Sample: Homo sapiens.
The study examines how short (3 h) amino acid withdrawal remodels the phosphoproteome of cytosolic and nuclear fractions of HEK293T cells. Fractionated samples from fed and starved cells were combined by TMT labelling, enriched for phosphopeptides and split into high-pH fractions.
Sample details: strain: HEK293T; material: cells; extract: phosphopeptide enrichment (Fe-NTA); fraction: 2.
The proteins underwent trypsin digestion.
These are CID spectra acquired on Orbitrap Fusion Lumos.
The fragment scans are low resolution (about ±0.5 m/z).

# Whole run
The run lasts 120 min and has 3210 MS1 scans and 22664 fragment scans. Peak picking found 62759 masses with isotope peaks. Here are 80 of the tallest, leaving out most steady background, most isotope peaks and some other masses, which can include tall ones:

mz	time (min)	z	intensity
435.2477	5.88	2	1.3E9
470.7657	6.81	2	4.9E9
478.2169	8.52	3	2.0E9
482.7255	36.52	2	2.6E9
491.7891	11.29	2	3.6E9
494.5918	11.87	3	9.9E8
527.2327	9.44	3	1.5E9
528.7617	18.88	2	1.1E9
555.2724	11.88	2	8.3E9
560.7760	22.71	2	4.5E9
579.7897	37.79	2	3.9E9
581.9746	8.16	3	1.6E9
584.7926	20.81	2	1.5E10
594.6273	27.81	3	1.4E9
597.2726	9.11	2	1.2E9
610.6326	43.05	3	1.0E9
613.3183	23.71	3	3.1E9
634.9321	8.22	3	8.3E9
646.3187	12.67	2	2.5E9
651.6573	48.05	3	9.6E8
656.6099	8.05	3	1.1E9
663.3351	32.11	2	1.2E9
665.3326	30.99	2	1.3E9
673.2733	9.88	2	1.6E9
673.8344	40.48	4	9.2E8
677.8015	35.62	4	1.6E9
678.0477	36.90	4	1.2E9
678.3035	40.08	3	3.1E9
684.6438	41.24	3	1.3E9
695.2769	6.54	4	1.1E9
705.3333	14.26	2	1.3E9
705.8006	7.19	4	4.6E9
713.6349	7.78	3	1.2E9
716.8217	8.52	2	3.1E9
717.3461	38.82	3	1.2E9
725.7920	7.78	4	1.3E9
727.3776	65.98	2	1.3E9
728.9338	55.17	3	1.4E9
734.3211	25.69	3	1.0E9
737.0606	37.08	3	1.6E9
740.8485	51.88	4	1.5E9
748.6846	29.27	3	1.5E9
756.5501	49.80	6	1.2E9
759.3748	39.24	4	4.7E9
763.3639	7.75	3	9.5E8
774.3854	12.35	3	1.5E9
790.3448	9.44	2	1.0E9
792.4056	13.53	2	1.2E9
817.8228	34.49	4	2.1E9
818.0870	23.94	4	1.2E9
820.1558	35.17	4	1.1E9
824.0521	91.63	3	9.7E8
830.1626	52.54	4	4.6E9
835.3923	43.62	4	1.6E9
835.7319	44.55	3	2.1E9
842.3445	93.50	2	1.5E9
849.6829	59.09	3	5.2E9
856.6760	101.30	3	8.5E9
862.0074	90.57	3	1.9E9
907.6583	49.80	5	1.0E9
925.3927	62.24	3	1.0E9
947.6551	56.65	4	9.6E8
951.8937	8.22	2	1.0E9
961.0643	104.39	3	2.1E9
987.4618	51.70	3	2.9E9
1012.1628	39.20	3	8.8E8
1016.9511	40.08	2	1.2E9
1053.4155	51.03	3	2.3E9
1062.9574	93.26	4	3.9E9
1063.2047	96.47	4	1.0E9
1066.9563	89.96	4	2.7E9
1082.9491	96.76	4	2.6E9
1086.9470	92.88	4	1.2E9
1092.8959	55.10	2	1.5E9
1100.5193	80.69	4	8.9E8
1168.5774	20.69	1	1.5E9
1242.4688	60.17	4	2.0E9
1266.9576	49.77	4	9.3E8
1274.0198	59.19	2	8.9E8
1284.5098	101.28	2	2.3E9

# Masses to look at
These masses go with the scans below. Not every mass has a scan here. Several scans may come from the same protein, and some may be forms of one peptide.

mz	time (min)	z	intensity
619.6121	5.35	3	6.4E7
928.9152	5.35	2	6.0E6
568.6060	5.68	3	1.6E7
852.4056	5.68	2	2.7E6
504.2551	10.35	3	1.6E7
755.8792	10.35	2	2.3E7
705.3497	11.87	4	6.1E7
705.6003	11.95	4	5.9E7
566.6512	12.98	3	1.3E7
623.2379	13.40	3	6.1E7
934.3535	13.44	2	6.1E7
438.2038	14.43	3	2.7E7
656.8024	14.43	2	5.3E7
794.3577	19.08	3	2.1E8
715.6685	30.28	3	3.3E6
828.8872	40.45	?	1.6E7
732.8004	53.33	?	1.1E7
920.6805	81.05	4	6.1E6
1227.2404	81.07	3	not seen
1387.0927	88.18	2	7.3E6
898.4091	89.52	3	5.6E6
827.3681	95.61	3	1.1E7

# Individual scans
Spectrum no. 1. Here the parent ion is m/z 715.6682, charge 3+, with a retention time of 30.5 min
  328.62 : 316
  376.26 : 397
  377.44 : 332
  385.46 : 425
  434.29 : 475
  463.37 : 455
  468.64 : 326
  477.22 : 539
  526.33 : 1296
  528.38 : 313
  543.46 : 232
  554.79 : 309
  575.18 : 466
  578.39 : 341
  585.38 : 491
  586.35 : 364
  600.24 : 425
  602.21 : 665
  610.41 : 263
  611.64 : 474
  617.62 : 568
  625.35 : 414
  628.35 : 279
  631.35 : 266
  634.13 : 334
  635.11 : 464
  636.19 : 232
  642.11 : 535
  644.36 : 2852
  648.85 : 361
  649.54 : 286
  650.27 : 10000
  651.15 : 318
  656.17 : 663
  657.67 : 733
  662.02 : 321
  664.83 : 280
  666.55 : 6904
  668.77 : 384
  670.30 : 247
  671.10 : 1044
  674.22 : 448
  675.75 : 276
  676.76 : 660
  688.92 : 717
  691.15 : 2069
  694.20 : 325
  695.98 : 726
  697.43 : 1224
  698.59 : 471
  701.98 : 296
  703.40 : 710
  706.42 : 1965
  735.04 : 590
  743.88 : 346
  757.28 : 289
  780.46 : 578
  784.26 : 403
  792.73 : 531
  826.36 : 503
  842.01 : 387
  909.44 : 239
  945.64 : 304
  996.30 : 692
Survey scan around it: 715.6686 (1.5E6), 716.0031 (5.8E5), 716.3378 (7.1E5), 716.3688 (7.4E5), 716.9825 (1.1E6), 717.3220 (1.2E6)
Fragment annotation: 376.26 y1, 463.37 y2, 578.39 y3, 780.46 y5, 909.44 y6, 526.33 b5-H3PO4^2
Proposed sequence: (tmt)-K(tmt)S(ph)LS(ph)DSESDDSK(tmt), probability 98%

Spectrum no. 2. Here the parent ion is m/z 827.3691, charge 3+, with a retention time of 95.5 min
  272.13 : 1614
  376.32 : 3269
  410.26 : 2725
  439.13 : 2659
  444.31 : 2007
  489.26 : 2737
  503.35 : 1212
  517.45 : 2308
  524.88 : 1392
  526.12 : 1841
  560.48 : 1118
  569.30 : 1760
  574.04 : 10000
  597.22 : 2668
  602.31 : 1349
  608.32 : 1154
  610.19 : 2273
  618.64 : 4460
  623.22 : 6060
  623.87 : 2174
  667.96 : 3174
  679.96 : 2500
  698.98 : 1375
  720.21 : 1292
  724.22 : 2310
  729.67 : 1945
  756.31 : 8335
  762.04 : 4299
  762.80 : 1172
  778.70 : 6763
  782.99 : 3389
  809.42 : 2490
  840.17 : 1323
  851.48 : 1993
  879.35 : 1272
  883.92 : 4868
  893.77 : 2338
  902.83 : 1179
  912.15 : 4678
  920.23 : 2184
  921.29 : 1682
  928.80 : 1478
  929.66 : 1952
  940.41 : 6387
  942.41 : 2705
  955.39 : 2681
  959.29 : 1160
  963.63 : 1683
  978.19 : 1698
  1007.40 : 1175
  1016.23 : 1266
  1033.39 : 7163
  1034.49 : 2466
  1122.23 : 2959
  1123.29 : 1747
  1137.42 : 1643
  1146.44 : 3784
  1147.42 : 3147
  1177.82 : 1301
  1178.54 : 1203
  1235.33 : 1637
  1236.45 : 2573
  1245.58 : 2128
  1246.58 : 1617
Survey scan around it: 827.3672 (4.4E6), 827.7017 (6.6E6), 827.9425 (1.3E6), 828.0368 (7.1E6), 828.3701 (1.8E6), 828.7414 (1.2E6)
Fragment annotation: 272.13 y2, 439.13 y3, 526.12 y4, 597.22 y5, 840.17 y7, 955.39 y8, 1122.23 y9, 1235.33 y10, 667.96 y11^2, 724.22 y12^2, 444.31 b2, 920.23 b6, 1033.39 b7, 1146.44 b8, 1245.58 b9, 623.22 b9^2, 679.96 b10^2, 942.41 b14^2, 978.19 b15^2, 1137.42 y10-H3PO4, 569.30 y10-H3PO4^2, 1236.45 y11-H3PO4, 928.80 b15-H3PO4^2, 574.04 b8^2 or b9-H3PO4^2, 618.64 y10^2 or y11-H3PO4^2, 1034.49 b7 isotope, 1123.29 y9 isotope, 1147.42 b8 isotope, 1246.58 b9 isotope
Proposed sequence: (tmt)-LTPS(ph)PDIIVLS(ph)DNEASS(ph)PR, probability 85%; alternatively (tmt)-LTPS(ph)PDIIVLS(ph)DNEAS(ph)SPR, probability 5%; alternatively (tmt)-LT(ph)PSPDIIVLS(ph)DNEASS(ph)PR, probability 5%

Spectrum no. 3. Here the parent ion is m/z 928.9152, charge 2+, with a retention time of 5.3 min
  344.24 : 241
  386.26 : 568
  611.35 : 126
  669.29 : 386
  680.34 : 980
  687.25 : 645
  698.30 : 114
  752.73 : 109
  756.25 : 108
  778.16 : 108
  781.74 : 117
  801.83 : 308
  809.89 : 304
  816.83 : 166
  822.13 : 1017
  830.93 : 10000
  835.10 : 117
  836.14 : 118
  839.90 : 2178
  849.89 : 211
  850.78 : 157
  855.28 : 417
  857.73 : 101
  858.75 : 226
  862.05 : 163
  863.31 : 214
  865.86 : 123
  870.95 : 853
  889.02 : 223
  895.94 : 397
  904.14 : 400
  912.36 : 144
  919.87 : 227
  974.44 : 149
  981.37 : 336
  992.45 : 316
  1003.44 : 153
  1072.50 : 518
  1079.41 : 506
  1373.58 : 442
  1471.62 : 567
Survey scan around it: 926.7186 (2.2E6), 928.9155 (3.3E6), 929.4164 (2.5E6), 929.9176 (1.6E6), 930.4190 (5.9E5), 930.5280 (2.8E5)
Fragment annotation: 687.25 y6, 1079.41 y10, 1471.62 y13, 386.26 b1, 1003.44 b7, 669.29 y6-H2O, 756.25 y7-H3PO4, 981.37 y10-H3PO4, 1373.58 y13-H3PO4, 680.34 b4-H3PO4, 1072.50 b8-H3PO4, 919.87 parent-H2O^2
Proposed sequence: (tmt)-RPQS(ph)PGAS(ph)PSQAER, probability 85%; alternatively (tmt)-RPQS(ph)PGASPS(ph)QAER, probability 5%

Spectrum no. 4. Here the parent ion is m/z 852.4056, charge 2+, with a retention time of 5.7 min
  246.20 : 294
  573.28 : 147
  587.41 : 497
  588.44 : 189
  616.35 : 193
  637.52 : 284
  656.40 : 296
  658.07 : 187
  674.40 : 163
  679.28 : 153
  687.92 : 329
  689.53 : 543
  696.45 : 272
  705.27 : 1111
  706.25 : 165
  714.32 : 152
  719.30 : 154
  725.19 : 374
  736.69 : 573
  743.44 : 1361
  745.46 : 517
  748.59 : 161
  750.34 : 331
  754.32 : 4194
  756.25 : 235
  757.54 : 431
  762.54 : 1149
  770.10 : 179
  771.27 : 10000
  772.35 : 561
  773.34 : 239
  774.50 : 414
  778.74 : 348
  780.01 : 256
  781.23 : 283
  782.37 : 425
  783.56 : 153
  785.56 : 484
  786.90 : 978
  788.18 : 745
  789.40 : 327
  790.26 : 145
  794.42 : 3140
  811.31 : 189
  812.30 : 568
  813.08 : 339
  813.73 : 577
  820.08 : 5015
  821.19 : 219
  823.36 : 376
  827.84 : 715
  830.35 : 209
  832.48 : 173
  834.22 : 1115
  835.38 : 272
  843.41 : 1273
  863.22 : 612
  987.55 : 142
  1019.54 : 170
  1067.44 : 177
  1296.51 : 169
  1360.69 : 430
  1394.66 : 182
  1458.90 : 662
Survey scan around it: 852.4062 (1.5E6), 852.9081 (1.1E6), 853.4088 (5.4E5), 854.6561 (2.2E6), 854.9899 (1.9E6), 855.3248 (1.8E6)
Fragment annotation: 246.20 y2, 863.22 y7, 587.41 b1, 1019.54 y9-H3PO4, 656.40 b2-H2O, 743.44 b3-H3PO4, 823.36 b3-H2O, 1360.69 b8-H3PO4, 843.41 parent-H2O^2, 588.44 b1 isotope
Proposed sequence: (tmt)-K(tmt)SS(ph)PEM(ox)EDAR, probability 85%; alternatively anything else, probability 15%

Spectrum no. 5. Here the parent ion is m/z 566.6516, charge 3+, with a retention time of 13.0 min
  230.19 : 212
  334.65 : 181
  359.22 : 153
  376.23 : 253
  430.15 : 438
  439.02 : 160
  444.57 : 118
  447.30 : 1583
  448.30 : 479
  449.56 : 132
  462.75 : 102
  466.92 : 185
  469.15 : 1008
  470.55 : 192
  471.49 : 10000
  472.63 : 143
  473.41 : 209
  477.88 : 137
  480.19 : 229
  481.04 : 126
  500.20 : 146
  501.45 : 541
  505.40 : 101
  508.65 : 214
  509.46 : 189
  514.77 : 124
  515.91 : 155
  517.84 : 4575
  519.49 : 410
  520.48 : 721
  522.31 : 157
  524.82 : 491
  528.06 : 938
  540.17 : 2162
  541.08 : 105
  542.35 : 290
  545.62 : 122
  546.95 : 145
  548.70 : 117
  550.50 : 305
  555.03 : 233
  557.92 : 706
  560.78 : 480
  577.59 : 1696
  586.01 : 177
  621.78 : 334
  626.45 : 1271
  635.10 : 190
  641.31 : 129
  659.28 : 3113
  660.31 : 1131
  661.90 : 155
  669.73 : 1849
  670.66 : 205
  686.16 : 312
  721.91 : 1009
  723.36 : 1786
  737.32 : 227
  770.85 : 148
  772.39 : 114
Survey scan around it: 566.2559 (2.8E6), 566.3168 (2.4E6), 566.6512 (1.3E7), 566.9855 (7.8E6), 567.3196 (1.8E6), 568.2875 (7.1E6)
Fragment annotation: 376.23 y1, 447.30 y2, 659.28 y4, 626.45 b7^2, 550.50 y6-H3PO4^2, 471.49 b5-H3PO4^2, 577.59 b7-H3PO4^2, 448.30 y2 isotope, 660.31 y4 isotope
Proposed sequence: (tmt)-EAAK(tmt)T(ph)PDAK(tmt), probability 98%

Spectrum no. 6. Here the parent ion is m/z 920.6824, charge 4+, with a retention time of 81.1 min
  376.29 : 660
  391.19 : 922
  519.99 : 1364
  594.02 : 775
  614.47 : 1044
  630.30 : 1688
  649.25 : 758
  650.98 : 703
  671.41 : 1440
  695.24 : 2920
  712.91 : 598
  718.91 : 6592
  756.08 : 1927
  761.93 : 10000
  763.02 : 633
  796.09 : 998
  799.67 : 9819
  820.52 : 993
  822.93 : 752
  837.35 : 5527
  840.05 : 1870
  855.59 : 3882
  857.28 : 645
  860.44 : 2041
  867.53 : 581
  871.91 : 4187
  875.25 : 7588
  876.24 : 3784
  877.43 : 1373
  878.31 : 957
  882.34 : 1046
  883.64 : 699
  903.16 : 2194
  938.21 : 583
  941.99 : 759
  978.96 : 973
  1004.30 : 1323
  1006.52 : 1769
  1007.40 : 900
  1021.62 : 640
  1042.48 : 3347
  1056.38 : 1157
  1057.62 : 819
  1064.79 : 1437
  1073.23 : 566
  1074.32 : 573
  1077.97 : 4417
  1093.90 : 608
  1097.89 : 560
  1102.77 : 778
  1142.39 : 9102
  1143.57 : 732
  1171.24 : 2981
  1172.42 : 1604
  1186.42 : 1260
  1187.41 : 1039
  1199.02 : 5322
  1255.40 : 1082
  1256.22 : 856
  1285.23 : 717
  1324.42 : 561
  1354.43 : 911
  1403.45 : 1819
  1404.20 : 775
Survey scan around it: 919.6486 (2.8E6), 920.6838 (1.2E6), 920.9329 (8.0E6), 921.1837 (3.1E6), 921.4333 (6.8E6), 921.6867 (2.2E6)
Fragment annotation: 391.19 y3, 519.99 y4, 649.25 y5, 875.25 y7, 1004.30 y8, 1171.24 y9, 630.30 b4, 1056.38 b8, 756.08 b10^2, 820.52 b11^2, 1006.52 b14^2, 1042.48 b15^2, 1077.97 b16^2, 1142.39 b17^2, 1199.02 b18^2, 1403.45 b21^2, 857.28 y7-H2O, 1073.23 y9-H3PO4, 1186.42 y10-H3PO4, 1354.43 b21-H3PO4^2, 876.24 y7 isotope, 1172.42 y9 isotope, 1187.41 y10-H3PO4 isotope
Proposed sequence: (tmt)-EAAEPLSEPK(tmt)EDQEAAELLS(ph)EPEEESER, probability 99%

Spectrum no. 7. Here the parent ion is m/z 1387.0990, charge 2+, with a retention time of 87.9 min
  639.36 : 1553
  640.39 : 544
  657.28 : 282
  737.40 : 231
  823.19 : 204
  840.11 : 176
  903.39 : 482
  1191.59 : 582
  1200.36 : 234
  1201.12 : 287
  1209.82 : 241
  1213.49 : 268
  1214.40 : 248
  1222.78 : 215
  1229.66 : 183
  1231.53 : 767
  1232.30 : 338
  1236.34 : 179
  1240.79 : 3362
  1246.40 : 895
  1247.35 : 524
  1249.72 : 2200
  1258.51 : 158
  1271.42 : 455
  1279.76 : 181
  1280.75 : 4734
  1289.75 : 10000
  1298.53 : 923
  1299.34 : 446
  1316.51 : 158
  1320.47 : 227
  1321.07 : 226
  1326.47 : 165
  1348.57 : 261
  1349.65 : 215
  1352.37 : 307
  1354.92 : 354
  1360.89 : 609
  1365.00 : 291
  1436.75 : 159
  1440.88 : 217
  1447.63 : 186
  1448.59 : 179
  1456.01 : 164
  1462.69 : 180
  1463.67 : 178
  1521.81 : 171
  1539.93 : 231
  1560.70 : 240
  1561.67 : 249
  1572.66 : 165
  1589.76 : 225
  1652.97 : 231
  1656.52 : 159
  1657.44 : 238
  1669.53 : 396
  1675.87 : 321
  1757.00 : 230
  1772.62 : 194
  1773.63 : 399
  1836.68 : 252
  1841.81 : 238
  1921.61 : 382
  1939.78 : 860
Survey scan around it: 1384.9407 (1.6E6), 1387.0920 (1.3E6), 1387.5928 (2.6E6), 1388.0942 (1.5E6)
Fragment annotation: 1560.70 y13, 1675.87 y14, 1939.78 y16, 737.40 b4, 1213.49 b8, 823.19 y7-NH3, 1316.51 y11-H2O, 1462.69 y13-H3PO4, 1841.81 y16-H3PO4, 1921.61 y16-H2O, 639.36 b4-H3PO4, 903.39 b6-H3PO4, 1440.88 b11-H3PO4, 1298.53 a9, 640.39 b4-H3PO4 isotope, 1214.40 b8 isotope, 1463.67 y13-H3PO4 isotope, 1561.67 y13 isotope
Proposed sequence: (tmt)-GRLT(ph)PS(ph)PDIIVLS(ph)DNEASS(ph)PR, probability 60%; alternatively (tmt)-GRLT(ph)PS(ph)PDIIVLSDNEAS(ph)S(ph)PR, probability 15%; alternatively (tmt)-GRLT(ph)PS(ph)PDIIVLS(ph)DNEAS(ph)SPR, probability 15%

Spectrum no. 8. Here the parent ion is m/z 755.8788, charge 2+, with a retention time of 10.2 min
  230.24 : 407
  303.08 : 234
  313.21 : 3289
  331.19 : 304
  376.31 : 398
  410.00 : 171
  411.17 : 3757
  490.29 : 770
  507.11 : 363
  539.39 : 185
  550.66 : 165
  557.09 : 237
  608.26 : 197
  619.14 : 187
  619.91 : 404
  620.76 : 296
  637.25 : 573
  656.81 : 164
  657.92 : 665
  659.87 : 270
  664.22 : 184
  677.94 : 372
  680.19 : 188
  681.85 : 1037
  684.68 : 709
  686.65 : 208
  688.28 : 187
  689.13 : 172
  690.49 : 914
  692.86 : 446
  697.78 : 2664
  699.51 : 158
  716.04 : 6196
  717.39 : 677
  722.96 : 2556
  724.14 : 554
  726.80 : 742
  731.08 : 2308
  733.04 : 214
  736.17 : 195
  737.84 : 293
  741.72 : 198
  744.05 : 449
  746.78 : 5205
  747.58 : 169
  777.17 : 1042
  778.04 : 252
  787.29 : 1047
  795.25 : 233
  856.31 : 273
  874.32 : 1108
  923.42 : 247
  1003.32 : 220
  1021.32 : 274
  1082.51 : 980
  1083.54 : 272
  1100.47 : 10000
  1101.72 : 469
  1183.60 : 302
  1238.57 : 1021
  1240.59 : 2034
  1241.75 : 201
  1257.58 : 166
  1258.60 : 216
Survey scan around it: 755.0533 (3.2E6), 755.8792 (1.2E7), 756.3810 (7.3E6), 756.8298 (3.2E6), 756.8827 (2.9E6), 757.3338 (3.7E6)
Fragment annotation: 376.31 y1, 490.29 y2, 716.04 y4, 787.29 y5, 874.32 y6, 1100.47 y8, 411.17 b1, 637.25 b3, 795.25 b5, 1021.32 b7, 856.31 y6-H2O, 1082.51 y8-H2O, 410.00 b2-H3PO4, 777.17 b5-H2O, 923.42 b7-H3PO4, 746.78 parent-H2O^2, 778.04 b5-H2O isotope
Proposed sequence: (tmt)-T(ph)PESAPENK(tmt), probability 99%

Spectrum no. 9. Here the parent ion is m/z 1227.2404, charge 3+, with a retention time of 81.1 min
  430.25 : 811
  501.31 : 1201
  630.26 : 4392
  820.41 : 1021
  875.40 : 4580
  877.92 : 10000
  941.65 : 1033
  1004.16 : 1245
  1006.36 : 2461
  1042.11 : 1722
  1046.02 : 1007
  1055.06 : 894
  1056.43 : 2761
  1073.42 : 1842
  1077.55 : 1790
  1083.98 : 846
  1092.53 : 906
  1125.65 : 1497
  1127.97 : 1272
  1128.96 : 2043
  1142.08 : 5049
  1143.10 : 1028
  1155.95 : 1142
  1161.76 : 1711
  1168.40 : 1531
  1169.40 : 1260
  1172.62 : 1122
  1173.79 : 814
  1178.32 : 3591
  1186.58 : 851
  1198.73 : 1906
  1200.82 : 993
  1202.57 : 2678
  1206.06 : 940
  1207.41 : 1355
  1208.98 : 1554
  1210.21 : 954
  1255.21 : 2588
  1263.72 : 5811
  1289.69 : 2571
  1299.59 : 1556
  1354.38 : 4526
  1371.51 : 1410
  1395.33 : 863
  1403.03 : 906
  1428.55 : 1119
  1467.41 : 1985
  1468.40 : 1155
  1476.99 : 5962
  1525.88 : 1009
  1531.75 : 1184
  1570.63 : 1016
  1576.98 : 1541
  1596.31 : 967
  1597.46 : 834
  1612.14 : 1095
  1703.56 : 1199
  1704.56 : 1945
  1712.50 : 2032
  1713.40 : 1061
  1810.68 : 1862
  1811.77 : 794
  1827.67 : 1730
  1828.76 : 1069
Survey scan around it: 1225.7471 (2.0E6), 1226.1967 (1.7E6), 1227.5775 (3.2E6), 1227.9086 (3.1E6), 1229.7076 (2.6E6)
The same neutral mass as scan 6, at another charge and at about the same time. Shared peaks include scan 6's b11^2, b14^2, b15^2, b16^2, b17^2, b18^2, y7 and y8.
Fragment annotation: 875.40 y7, 1004.16 y8, 1476.99 y23^2, 1525.88 y24^2, 430.25 b2, 501.31 b3, 630.26 b4, 1056.43 b8, 820.41 b11^2, 877.92 b12^2, 1006.36 b14^2, 1042.11 b15^2, 1077.55 b16^2, 1142.08 b17^2, 1198.73 b18^2, 1073.42 y9-H3PO4, 1186.58 y10-H3PO4, 1299.59 y11-H3PO4, 1428.55 y12-H3PO4, 1570.63 y14-H3PO4, 1576.98 y26-H3PO4^2, 1289.69 b20-H3PO4^2, 1354.38 b21-H3PO4^2, 1467.41 b23-H3PO4^2, 1531.75 b24-H3PO4^2, 1596.31 b25-H3PO4^2, 1704.56 b27-H3PO4^2, 1255.21 b19^2 or y19-H2O^2, 1263.72 y20-H3PO4^2 or y19^2, 1403.03 b21^2 or b22-H3PO4^2
Proposed sequence: (tmt)-EAAEPLSEPK(tmt)EDQEAAELLS(ph)EPEEESER, probability 99%

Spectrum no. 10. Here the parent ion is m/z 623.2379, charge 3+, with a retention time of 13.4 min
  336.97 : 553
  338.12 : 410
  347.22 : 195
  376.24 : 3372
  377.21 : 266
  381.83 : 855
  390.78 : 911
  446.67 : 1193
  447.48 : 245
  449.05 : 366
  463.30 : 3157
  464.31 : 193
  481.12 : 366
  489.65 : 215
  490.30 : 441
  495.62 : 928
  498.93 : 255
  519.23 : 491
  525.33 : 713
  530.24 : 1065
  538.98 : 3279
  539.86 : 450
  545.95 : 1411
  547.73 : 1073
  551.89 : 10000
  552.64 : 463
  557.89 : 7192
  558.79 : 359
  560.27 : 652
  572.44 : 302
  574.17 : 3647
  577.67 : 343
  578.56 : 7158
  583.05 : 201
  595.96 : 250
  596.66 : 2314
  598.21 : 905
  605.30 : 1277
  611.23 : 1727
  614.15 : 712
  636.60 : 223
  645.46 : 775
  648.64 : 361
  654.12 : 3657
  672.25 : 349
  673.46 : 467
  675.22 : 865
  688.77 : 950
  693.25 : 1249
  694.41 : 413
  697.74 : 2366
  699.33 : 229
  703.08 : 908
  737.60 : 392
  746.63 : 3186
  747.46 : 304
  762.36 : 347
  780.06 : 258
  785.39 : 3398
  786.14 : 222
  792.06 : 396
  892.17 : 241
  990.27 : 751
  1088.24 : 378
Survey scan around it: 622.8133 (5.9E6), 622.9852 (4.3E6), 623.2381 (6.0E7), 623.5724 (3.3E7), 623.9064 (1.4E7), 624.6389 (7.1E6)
Relative to scan 1, this peptide measures about 277.29 Da lighter. Recurring here: that scan's y1, y2 and y3.
Fragment annotation: 376.24 y1, 463.30 y2, 578.56 y3, 693.25 y4, 390.78 y5^2, 538.98 y7^2, 1088.24 b6, 703.08 b9^2, 746.63 b10^2, 560.27 y3-H2O, 675.22 y4-H2O, 381.83 y5-H2O^2, 547.73 y8-H3PO4^2, 990.27 b6-H3PO4, 495.62 b6-H3PO4^2, 654.12 b9-H3PO4^2, 697.74 b10-H3PO4^2, 446.67 y6-NH3^2 or y6-H2O^2, 596.66 b8-H3PO4^2 or y8^2, 377.21 y1 isotope, 464.31 y2 isotope
Proposed sequence: (tmt)-S(ph)LS(ph)DS(ph)ESDDSK(tmt), probability 90%

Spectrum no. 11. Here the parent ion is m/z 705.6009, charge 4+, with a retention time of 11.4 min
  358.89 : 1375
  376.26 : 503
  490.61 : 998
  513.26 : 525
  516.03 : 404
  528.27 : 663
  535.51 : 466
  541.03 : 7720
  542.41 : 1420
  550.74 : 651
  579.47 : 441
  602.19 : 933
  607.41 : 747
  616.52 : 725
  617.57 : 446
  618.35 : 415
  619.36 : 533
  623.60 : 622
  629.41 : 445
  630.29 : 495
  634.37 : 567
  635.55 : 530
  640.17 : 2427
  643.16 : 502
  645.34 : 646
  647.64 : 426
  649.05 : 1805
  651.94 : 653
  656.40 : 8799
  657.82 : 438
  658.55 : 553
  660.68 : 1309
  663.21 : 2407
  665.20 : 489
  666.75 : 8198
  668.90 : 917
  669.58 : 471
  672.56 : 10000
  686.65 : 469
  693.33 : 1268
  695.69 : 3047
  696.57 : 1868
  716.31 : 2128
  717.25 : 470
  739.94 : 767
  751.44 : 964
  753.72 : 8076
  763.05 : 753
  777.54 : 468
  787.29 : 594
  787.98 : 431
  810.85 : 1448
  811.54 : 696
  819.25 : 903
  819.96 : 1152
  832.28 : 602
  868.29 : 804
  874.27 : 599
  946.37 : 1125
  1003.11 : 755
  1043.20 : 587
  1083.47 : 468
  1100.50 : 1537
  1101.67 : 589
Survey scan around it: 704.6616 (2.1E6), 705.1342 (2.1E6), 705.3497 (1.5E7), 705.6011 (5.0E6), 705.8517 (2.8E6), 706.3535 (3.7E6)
Fragment annotation: 376.26 y1, 619.36 y3, 716.31 y4, 358.89 y4^2, 787.29 y5, 1100.50 y8, 550.74 y8^2, 819.96 y10^2, 868.29 y11^2, 663.21 y13^3, 602.19 b3, 832.28 b5, 946.37 b6, 542.41 b7^2, 649.05 b12^3, 1003.11 b14-H3PO4^2, 541.03 b10-H3PO4^3 or y10-H2O^3, 810.85 b10-H3PO4^2 or y10-H2O^2, 717.25 y4 isotope, 1101.67 y8 isotope
Proposed sequence: (tmt)-QEDTENHPK(tmt)T(ph)PESAPENK(tmt) isolated at M+1, probability 99%

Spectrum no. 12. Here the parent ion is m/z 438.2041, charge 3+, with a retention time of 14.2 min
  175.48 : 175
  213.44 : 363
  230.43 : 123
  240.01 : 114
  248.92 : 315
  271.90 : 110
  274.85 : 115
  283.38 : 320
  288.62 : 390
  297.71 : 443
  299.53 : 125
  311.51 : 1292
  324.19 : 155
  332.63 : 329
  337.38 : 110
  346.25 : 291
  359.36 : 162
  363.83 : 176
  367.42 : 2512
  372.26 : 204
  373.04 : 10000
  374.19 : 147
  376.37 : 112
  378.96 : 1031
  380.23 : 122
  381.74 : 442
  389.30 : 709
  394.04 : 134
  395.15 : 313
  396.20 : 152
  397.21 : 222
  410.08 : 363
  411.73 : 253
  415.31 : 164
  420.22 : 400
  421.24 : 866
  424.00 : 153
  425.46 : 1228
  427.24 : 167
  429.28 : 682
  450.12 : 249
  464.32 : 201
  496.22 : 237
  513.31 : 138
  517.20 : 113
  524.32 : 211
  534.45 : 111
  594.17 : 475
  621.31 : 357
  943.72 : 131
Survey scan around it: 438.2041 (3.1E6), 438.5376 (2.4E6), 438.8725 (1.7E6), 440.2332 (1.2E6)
Fragment annotation: 425.46 y3, 213.44 y3^2, 524.32 y4, 621.31 y5, 311.51 y5^2, 397.21 b1, 410.08 y7-H3PO4^2, 464.32 b6-H3PO4^2
Proposed sequence: (tmt)-S(ph)QS(ph)PVHLR, probability 99%

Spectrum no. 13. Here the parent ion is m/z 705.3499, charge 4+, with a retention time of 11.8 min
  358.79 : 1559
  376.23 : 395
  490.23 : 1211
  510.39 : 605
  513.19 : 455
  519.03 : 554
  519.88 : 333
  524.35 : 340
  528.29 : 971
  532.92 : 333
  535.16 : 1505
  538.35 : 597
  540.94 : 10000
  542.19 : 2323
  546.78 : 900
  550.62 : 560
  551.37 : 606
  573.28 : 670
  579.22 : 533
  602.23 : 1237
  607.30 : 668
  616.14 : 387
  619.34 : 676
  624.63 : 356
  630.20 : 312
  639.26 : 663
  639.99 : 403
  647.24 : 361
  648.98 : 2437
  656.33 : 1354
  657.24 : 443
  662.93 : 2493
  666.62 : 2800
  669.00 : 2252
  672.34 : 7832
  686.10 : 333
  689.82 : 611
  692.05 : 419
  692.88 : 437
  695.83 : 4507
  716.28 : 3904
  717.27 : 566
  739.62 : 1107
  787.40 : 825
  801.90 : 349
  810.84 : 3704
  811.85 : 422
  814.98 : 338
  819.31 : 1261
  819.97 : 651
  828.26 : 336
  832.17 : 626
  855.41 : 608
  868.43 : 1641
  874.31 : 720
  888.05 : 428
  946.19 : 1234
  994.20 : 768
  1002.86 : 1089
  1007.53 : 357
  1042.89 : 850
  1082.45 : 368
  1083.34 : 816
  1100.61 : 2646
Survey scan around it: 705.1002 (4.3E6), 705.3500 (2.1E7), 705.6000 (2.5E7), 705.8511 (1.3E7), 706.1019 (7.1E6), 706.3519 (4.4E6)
Against scan 8, the neutral mass is about 1307.63 Da heavier. Recurring here: scan 8's y1, y2, y4 and y5.
Fragment annotation: 376.23 y1, 490.23 y2, 619.34 y3, 716.28 y4, 358.79 y4^2, 787.40 y5, 868.43 y11^2, 662.93 y13^3, 739.62 y15^3, 602.23 b3, 1083.34 b7, 542.19 b7^2, 648.98 b12^3, 1082.45 y8-H2O, 888.05 y12-H3PO4^2, 810.84 b10-H3PO4^2, 1002.86 b14-H3PO4^2, 1042.89 b14-H2O^2, 540.94 b10-H3PO4^3 or y10-H2O^3, 1100.61 b15^2 or y8, 717.27 y4 isotope
Proposed sequence: (tmt)-QEDTENHPK(tmt)T(ph)PESAPENK(tmt), probability 99%

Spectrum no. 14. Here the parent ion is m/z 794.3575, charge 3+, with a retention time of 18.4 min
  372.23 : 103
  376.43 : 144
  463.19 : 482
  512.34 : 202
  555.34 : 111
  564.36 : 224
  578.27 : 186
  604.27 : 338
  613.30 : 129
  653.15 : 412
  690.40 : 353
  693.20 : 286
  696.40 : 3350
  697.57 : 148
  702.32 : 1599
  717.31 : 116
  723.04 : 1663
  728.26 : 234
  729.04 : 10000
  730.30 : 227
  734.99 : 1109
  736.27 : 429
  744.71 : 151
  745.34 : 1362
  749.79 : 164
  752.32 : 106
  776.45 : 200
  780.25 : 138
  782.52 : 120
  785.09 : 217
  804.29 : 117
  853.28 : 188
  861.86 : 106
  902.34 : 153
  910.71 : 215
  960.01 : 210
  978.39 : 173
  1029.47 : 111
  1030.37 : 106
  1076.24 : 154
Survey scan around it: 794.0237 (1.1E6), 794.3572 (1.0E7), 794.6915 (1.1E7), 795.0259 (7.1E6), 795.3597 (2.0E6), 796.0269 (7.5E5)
Fragment annotation: 693.20 y4, 736.27 y10^2, 512.34 b4^2, 653.15 b6^2, 960.01 b11^2, 978.39 y7-H3PO4, 604.27 b6-H3PO4^2, 910.71 b11-H3PO4^2
Proposed sequence: (tmt)-RK(tmt)S(ph)LS(ph)DS(ph)ESDDSK(tmt), probability 70%; alternatively (tmt)-RK(tmt)S(ph)LS(ph)DSES(ph)DDSK(tmt), probability 10%; alternatively anything else, probability 20%

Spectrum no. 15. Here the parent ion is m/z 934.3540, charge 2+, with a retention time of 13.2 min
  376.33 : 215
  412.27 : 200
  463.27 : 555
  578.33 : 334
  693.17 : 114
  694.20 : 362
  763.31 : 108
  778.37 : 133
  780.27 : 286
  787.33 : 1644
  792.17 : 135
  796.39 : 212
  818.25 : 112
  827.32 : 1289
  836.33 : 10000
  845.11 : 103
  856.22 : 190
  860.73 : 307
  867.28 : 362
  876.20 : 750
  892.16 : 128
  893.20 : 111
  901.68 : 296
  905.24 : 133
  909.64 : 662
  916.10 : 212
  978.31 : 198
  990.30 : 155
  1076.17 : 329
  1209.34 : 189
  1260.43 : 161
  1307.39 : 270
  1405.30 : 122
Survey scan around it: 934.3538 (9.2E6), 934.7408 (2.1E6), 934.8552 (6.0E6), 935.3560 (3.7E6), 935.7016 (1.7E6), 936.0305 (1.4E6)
Same neutral mass as scan 10, in a different charge state and at about the same time. Recurring here: that scan's y1, y2 and y3.
Fragment annotation: 376.33 y1, 463.27 y2, 578.33 y3, 780.27 y5, 909.64 y6, 978.31 y7-H3PO4, 1260.43 y9-H3PO4, 412.27 b2-H3PO4, 694.20 b4-H3PO4, 990.30 b6-H3PO4, 1307.39 b9-H3PO4
Proposed sequence: (tmt)-S(ph)LS(ph)DS(ph)ESDDSK(tmt), probability 95%

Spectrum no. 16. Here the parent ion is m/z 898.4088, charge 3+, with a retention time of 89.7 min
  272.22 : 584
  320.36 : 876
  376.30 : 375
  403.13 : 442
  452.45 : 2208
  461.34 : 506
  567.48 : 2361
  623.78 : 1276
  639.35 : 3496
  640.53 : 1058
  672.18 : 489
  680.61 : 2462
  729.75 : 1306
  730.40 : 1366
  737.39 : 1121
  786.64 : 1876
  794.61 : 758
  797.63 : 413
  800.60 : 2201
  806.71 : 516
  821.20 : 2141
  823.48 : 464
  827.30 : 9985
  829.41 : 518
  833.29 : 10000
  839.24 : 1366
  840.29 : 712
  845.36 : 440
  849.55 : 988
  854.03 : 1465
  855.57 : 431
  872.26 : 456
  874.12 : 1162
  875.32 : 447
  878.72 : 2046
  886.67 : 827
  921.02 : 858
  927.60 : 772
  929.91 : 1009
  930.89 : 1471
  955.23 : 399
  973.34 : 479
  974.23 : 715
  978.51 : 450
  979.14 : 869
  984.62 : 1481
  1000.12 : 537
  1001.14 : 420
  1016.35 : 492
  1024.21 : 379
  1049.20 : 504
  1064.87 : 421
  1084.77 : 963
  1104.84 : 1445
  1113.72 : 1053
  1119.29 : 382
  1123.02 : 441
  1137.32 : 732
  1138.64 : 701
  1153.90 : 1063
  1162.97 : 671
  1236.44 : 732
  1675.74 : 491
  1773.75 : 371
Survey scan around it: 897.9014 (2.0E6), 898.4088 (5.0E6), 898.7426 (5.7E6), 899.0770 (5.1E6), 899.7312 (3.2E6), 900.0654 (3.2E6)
Fragment annotation: 272.22 y2, 955.23 y8, 1675.74 y14, 886.67 y15^2, 567.48 b8^2, 623.78 b9^2, 680.61 b10^2, 729.75 b11^2, 786.64 b12^2, 927.60 b14^2, 984.62 b15^2, 1049.20 b16^2, 1084.77 b17^2, 1024.21 y9-H3PO4, 1137.32 y10-H3PO4, 1236.44 y11-H3PO4, 829.41 y14-H2O^2, 639.35 b4-H2O, 320.36 b4-H2O^2, 823.48 b6-H3PO4, 452.45 b6-H2O^2, 821.20 b13-H3PO4^2, 878.72 b14-H3PO4^2, 1000.12 b16-H3PO4^2, 1162.97 b19-H3PO4^2, 737.39 b5-NH3 or b12-H3PO4^2, 640.53 b4-H2O isotope
Proposed sequence: (tmt)-GRLTPS(ph)PDIIVLS(ph)DNEASS(ph)PR, probability 50%; alternatively (tmt)-GRLT(ph)PSPDIIVLS(ph)DNEASS(ph)PR, probability 30%; alternatively (tmt)-GRLTPS(ph)PDIIVLS(ph)DNEAS(ph)SPR, probability 10%; alternatively (tmt)-GRLT(ph)PSPDIIVLS(ph)DNEAS(ph)SPR, probability 5%

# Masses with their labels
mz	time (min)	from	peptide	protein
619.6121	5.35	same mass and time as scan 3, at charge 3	(tmt)-RPQS(ph)PGAS(ph)PSQAER (site uncertain)	SPEN
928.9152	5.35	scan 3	(tmt)-RPQS(ph)PGAS(ph)PSQAER (site uncertain)	SPEN
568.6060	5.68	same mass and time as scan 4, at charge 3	(tmt)-K(tmt)SS(ph)PEM(ox)EDAR	SPEN
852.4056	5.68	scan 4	(tmt)-K(tmt)SS(ph)PEM(ox)EDAR	SPEN
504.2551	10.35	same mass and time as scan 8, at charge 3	(tmt)-T(ph)PESAPENK(tmt)	SPEN
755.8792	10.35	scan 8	(tmt)-T(ph)PESAPENK(tmt)	SPEN
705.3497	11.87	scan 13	(tmt)-QEDTENHPK(tmt)T(ph)PESAPENK(tmt)	SPEN
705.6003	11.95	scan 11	(tmt)-QEDTENHPK(tmt)T(ph)PESAPENK(tmt) isolated at M+1	SPEN
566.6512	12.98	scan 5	(tmt)-EAAK(tmt)T(ph)PDAK(tmt)	SPEN
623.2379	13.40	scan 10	(tmt)-S(ph)LS(ph)DS(ph)ESDDSK(tmt)	CBX3
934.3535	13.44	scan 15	(tmt)-S(ph)LS(ph)DS(ph)ESDDSK(tmt)	CBX3
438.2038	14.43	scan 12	(tmt)-S(ph)QS(ph)PVHLR	SPEN
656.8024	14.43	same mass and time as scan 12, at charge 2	(tmt)-S(ph)QS(ph)PVHLR	SPEN
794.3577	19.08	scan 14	(tmt)-RK(tmt)S(ph)LS(ph)DS(ph)ESDDSK(tmt) (uncertain)	CBX3, if the peptide is right
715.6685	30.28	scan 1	(tmt)-K(tmt)S(ph)LS(ph)DSESDDSK(tmt)	CBX3
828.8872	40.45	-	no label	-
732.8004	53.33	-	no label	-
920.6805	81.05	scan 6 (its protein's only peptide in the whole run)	(tmt)-EAAEPLSEPK(tmt)EDQEAAELLS(ph)EPEEESER	RNF213 (rests on one peptide)
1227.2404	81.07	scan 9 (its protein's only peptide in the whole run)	(tmt)-EAAEPLSEPK(tmt)EDQEAAELLS(ph)EPEEESER	RNF213 (rests on one peptide)
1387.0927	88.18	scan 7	(tmt)-GRLT(ph)PS(ph)PDIIVLS(ph)DNEASS(ph)PR (site uncertain)	GATAD2B
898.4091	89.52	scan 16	(tmt)-GRLTPS(ph)PDIIVLS(ph)DNEASS(ph)PR (site uncertain)	GATAD2B
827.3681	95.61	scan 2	(tmt)-LTPS(ph)PDIIVLS(ph)DNEASS(ph)PR (site uncertain)	GATAD2B

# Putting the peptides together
- Scans 1, 10 and 15: 2 peptides of Chromobox protein homolog 3 (CBX3, Q13185). These scans cover residues 92-103 of its 183 residues. Scan 14 may belong here too.
- Scans 2, 7 and 16: 2 peptides of Transcriptional repressor p66-beta (GATAD2B, Q8WXI9). These scans cover residues 117-137 of its 593 residues.
- Scans 3, 4, 5, 8, 11, 12 and 13: 6 peptides of Msx2-interacting protein (SPEN, Q96T58). These scans cover residues 725-746, 1004-1013, 1610-1627 and 3232-3240 of its 3664 residues.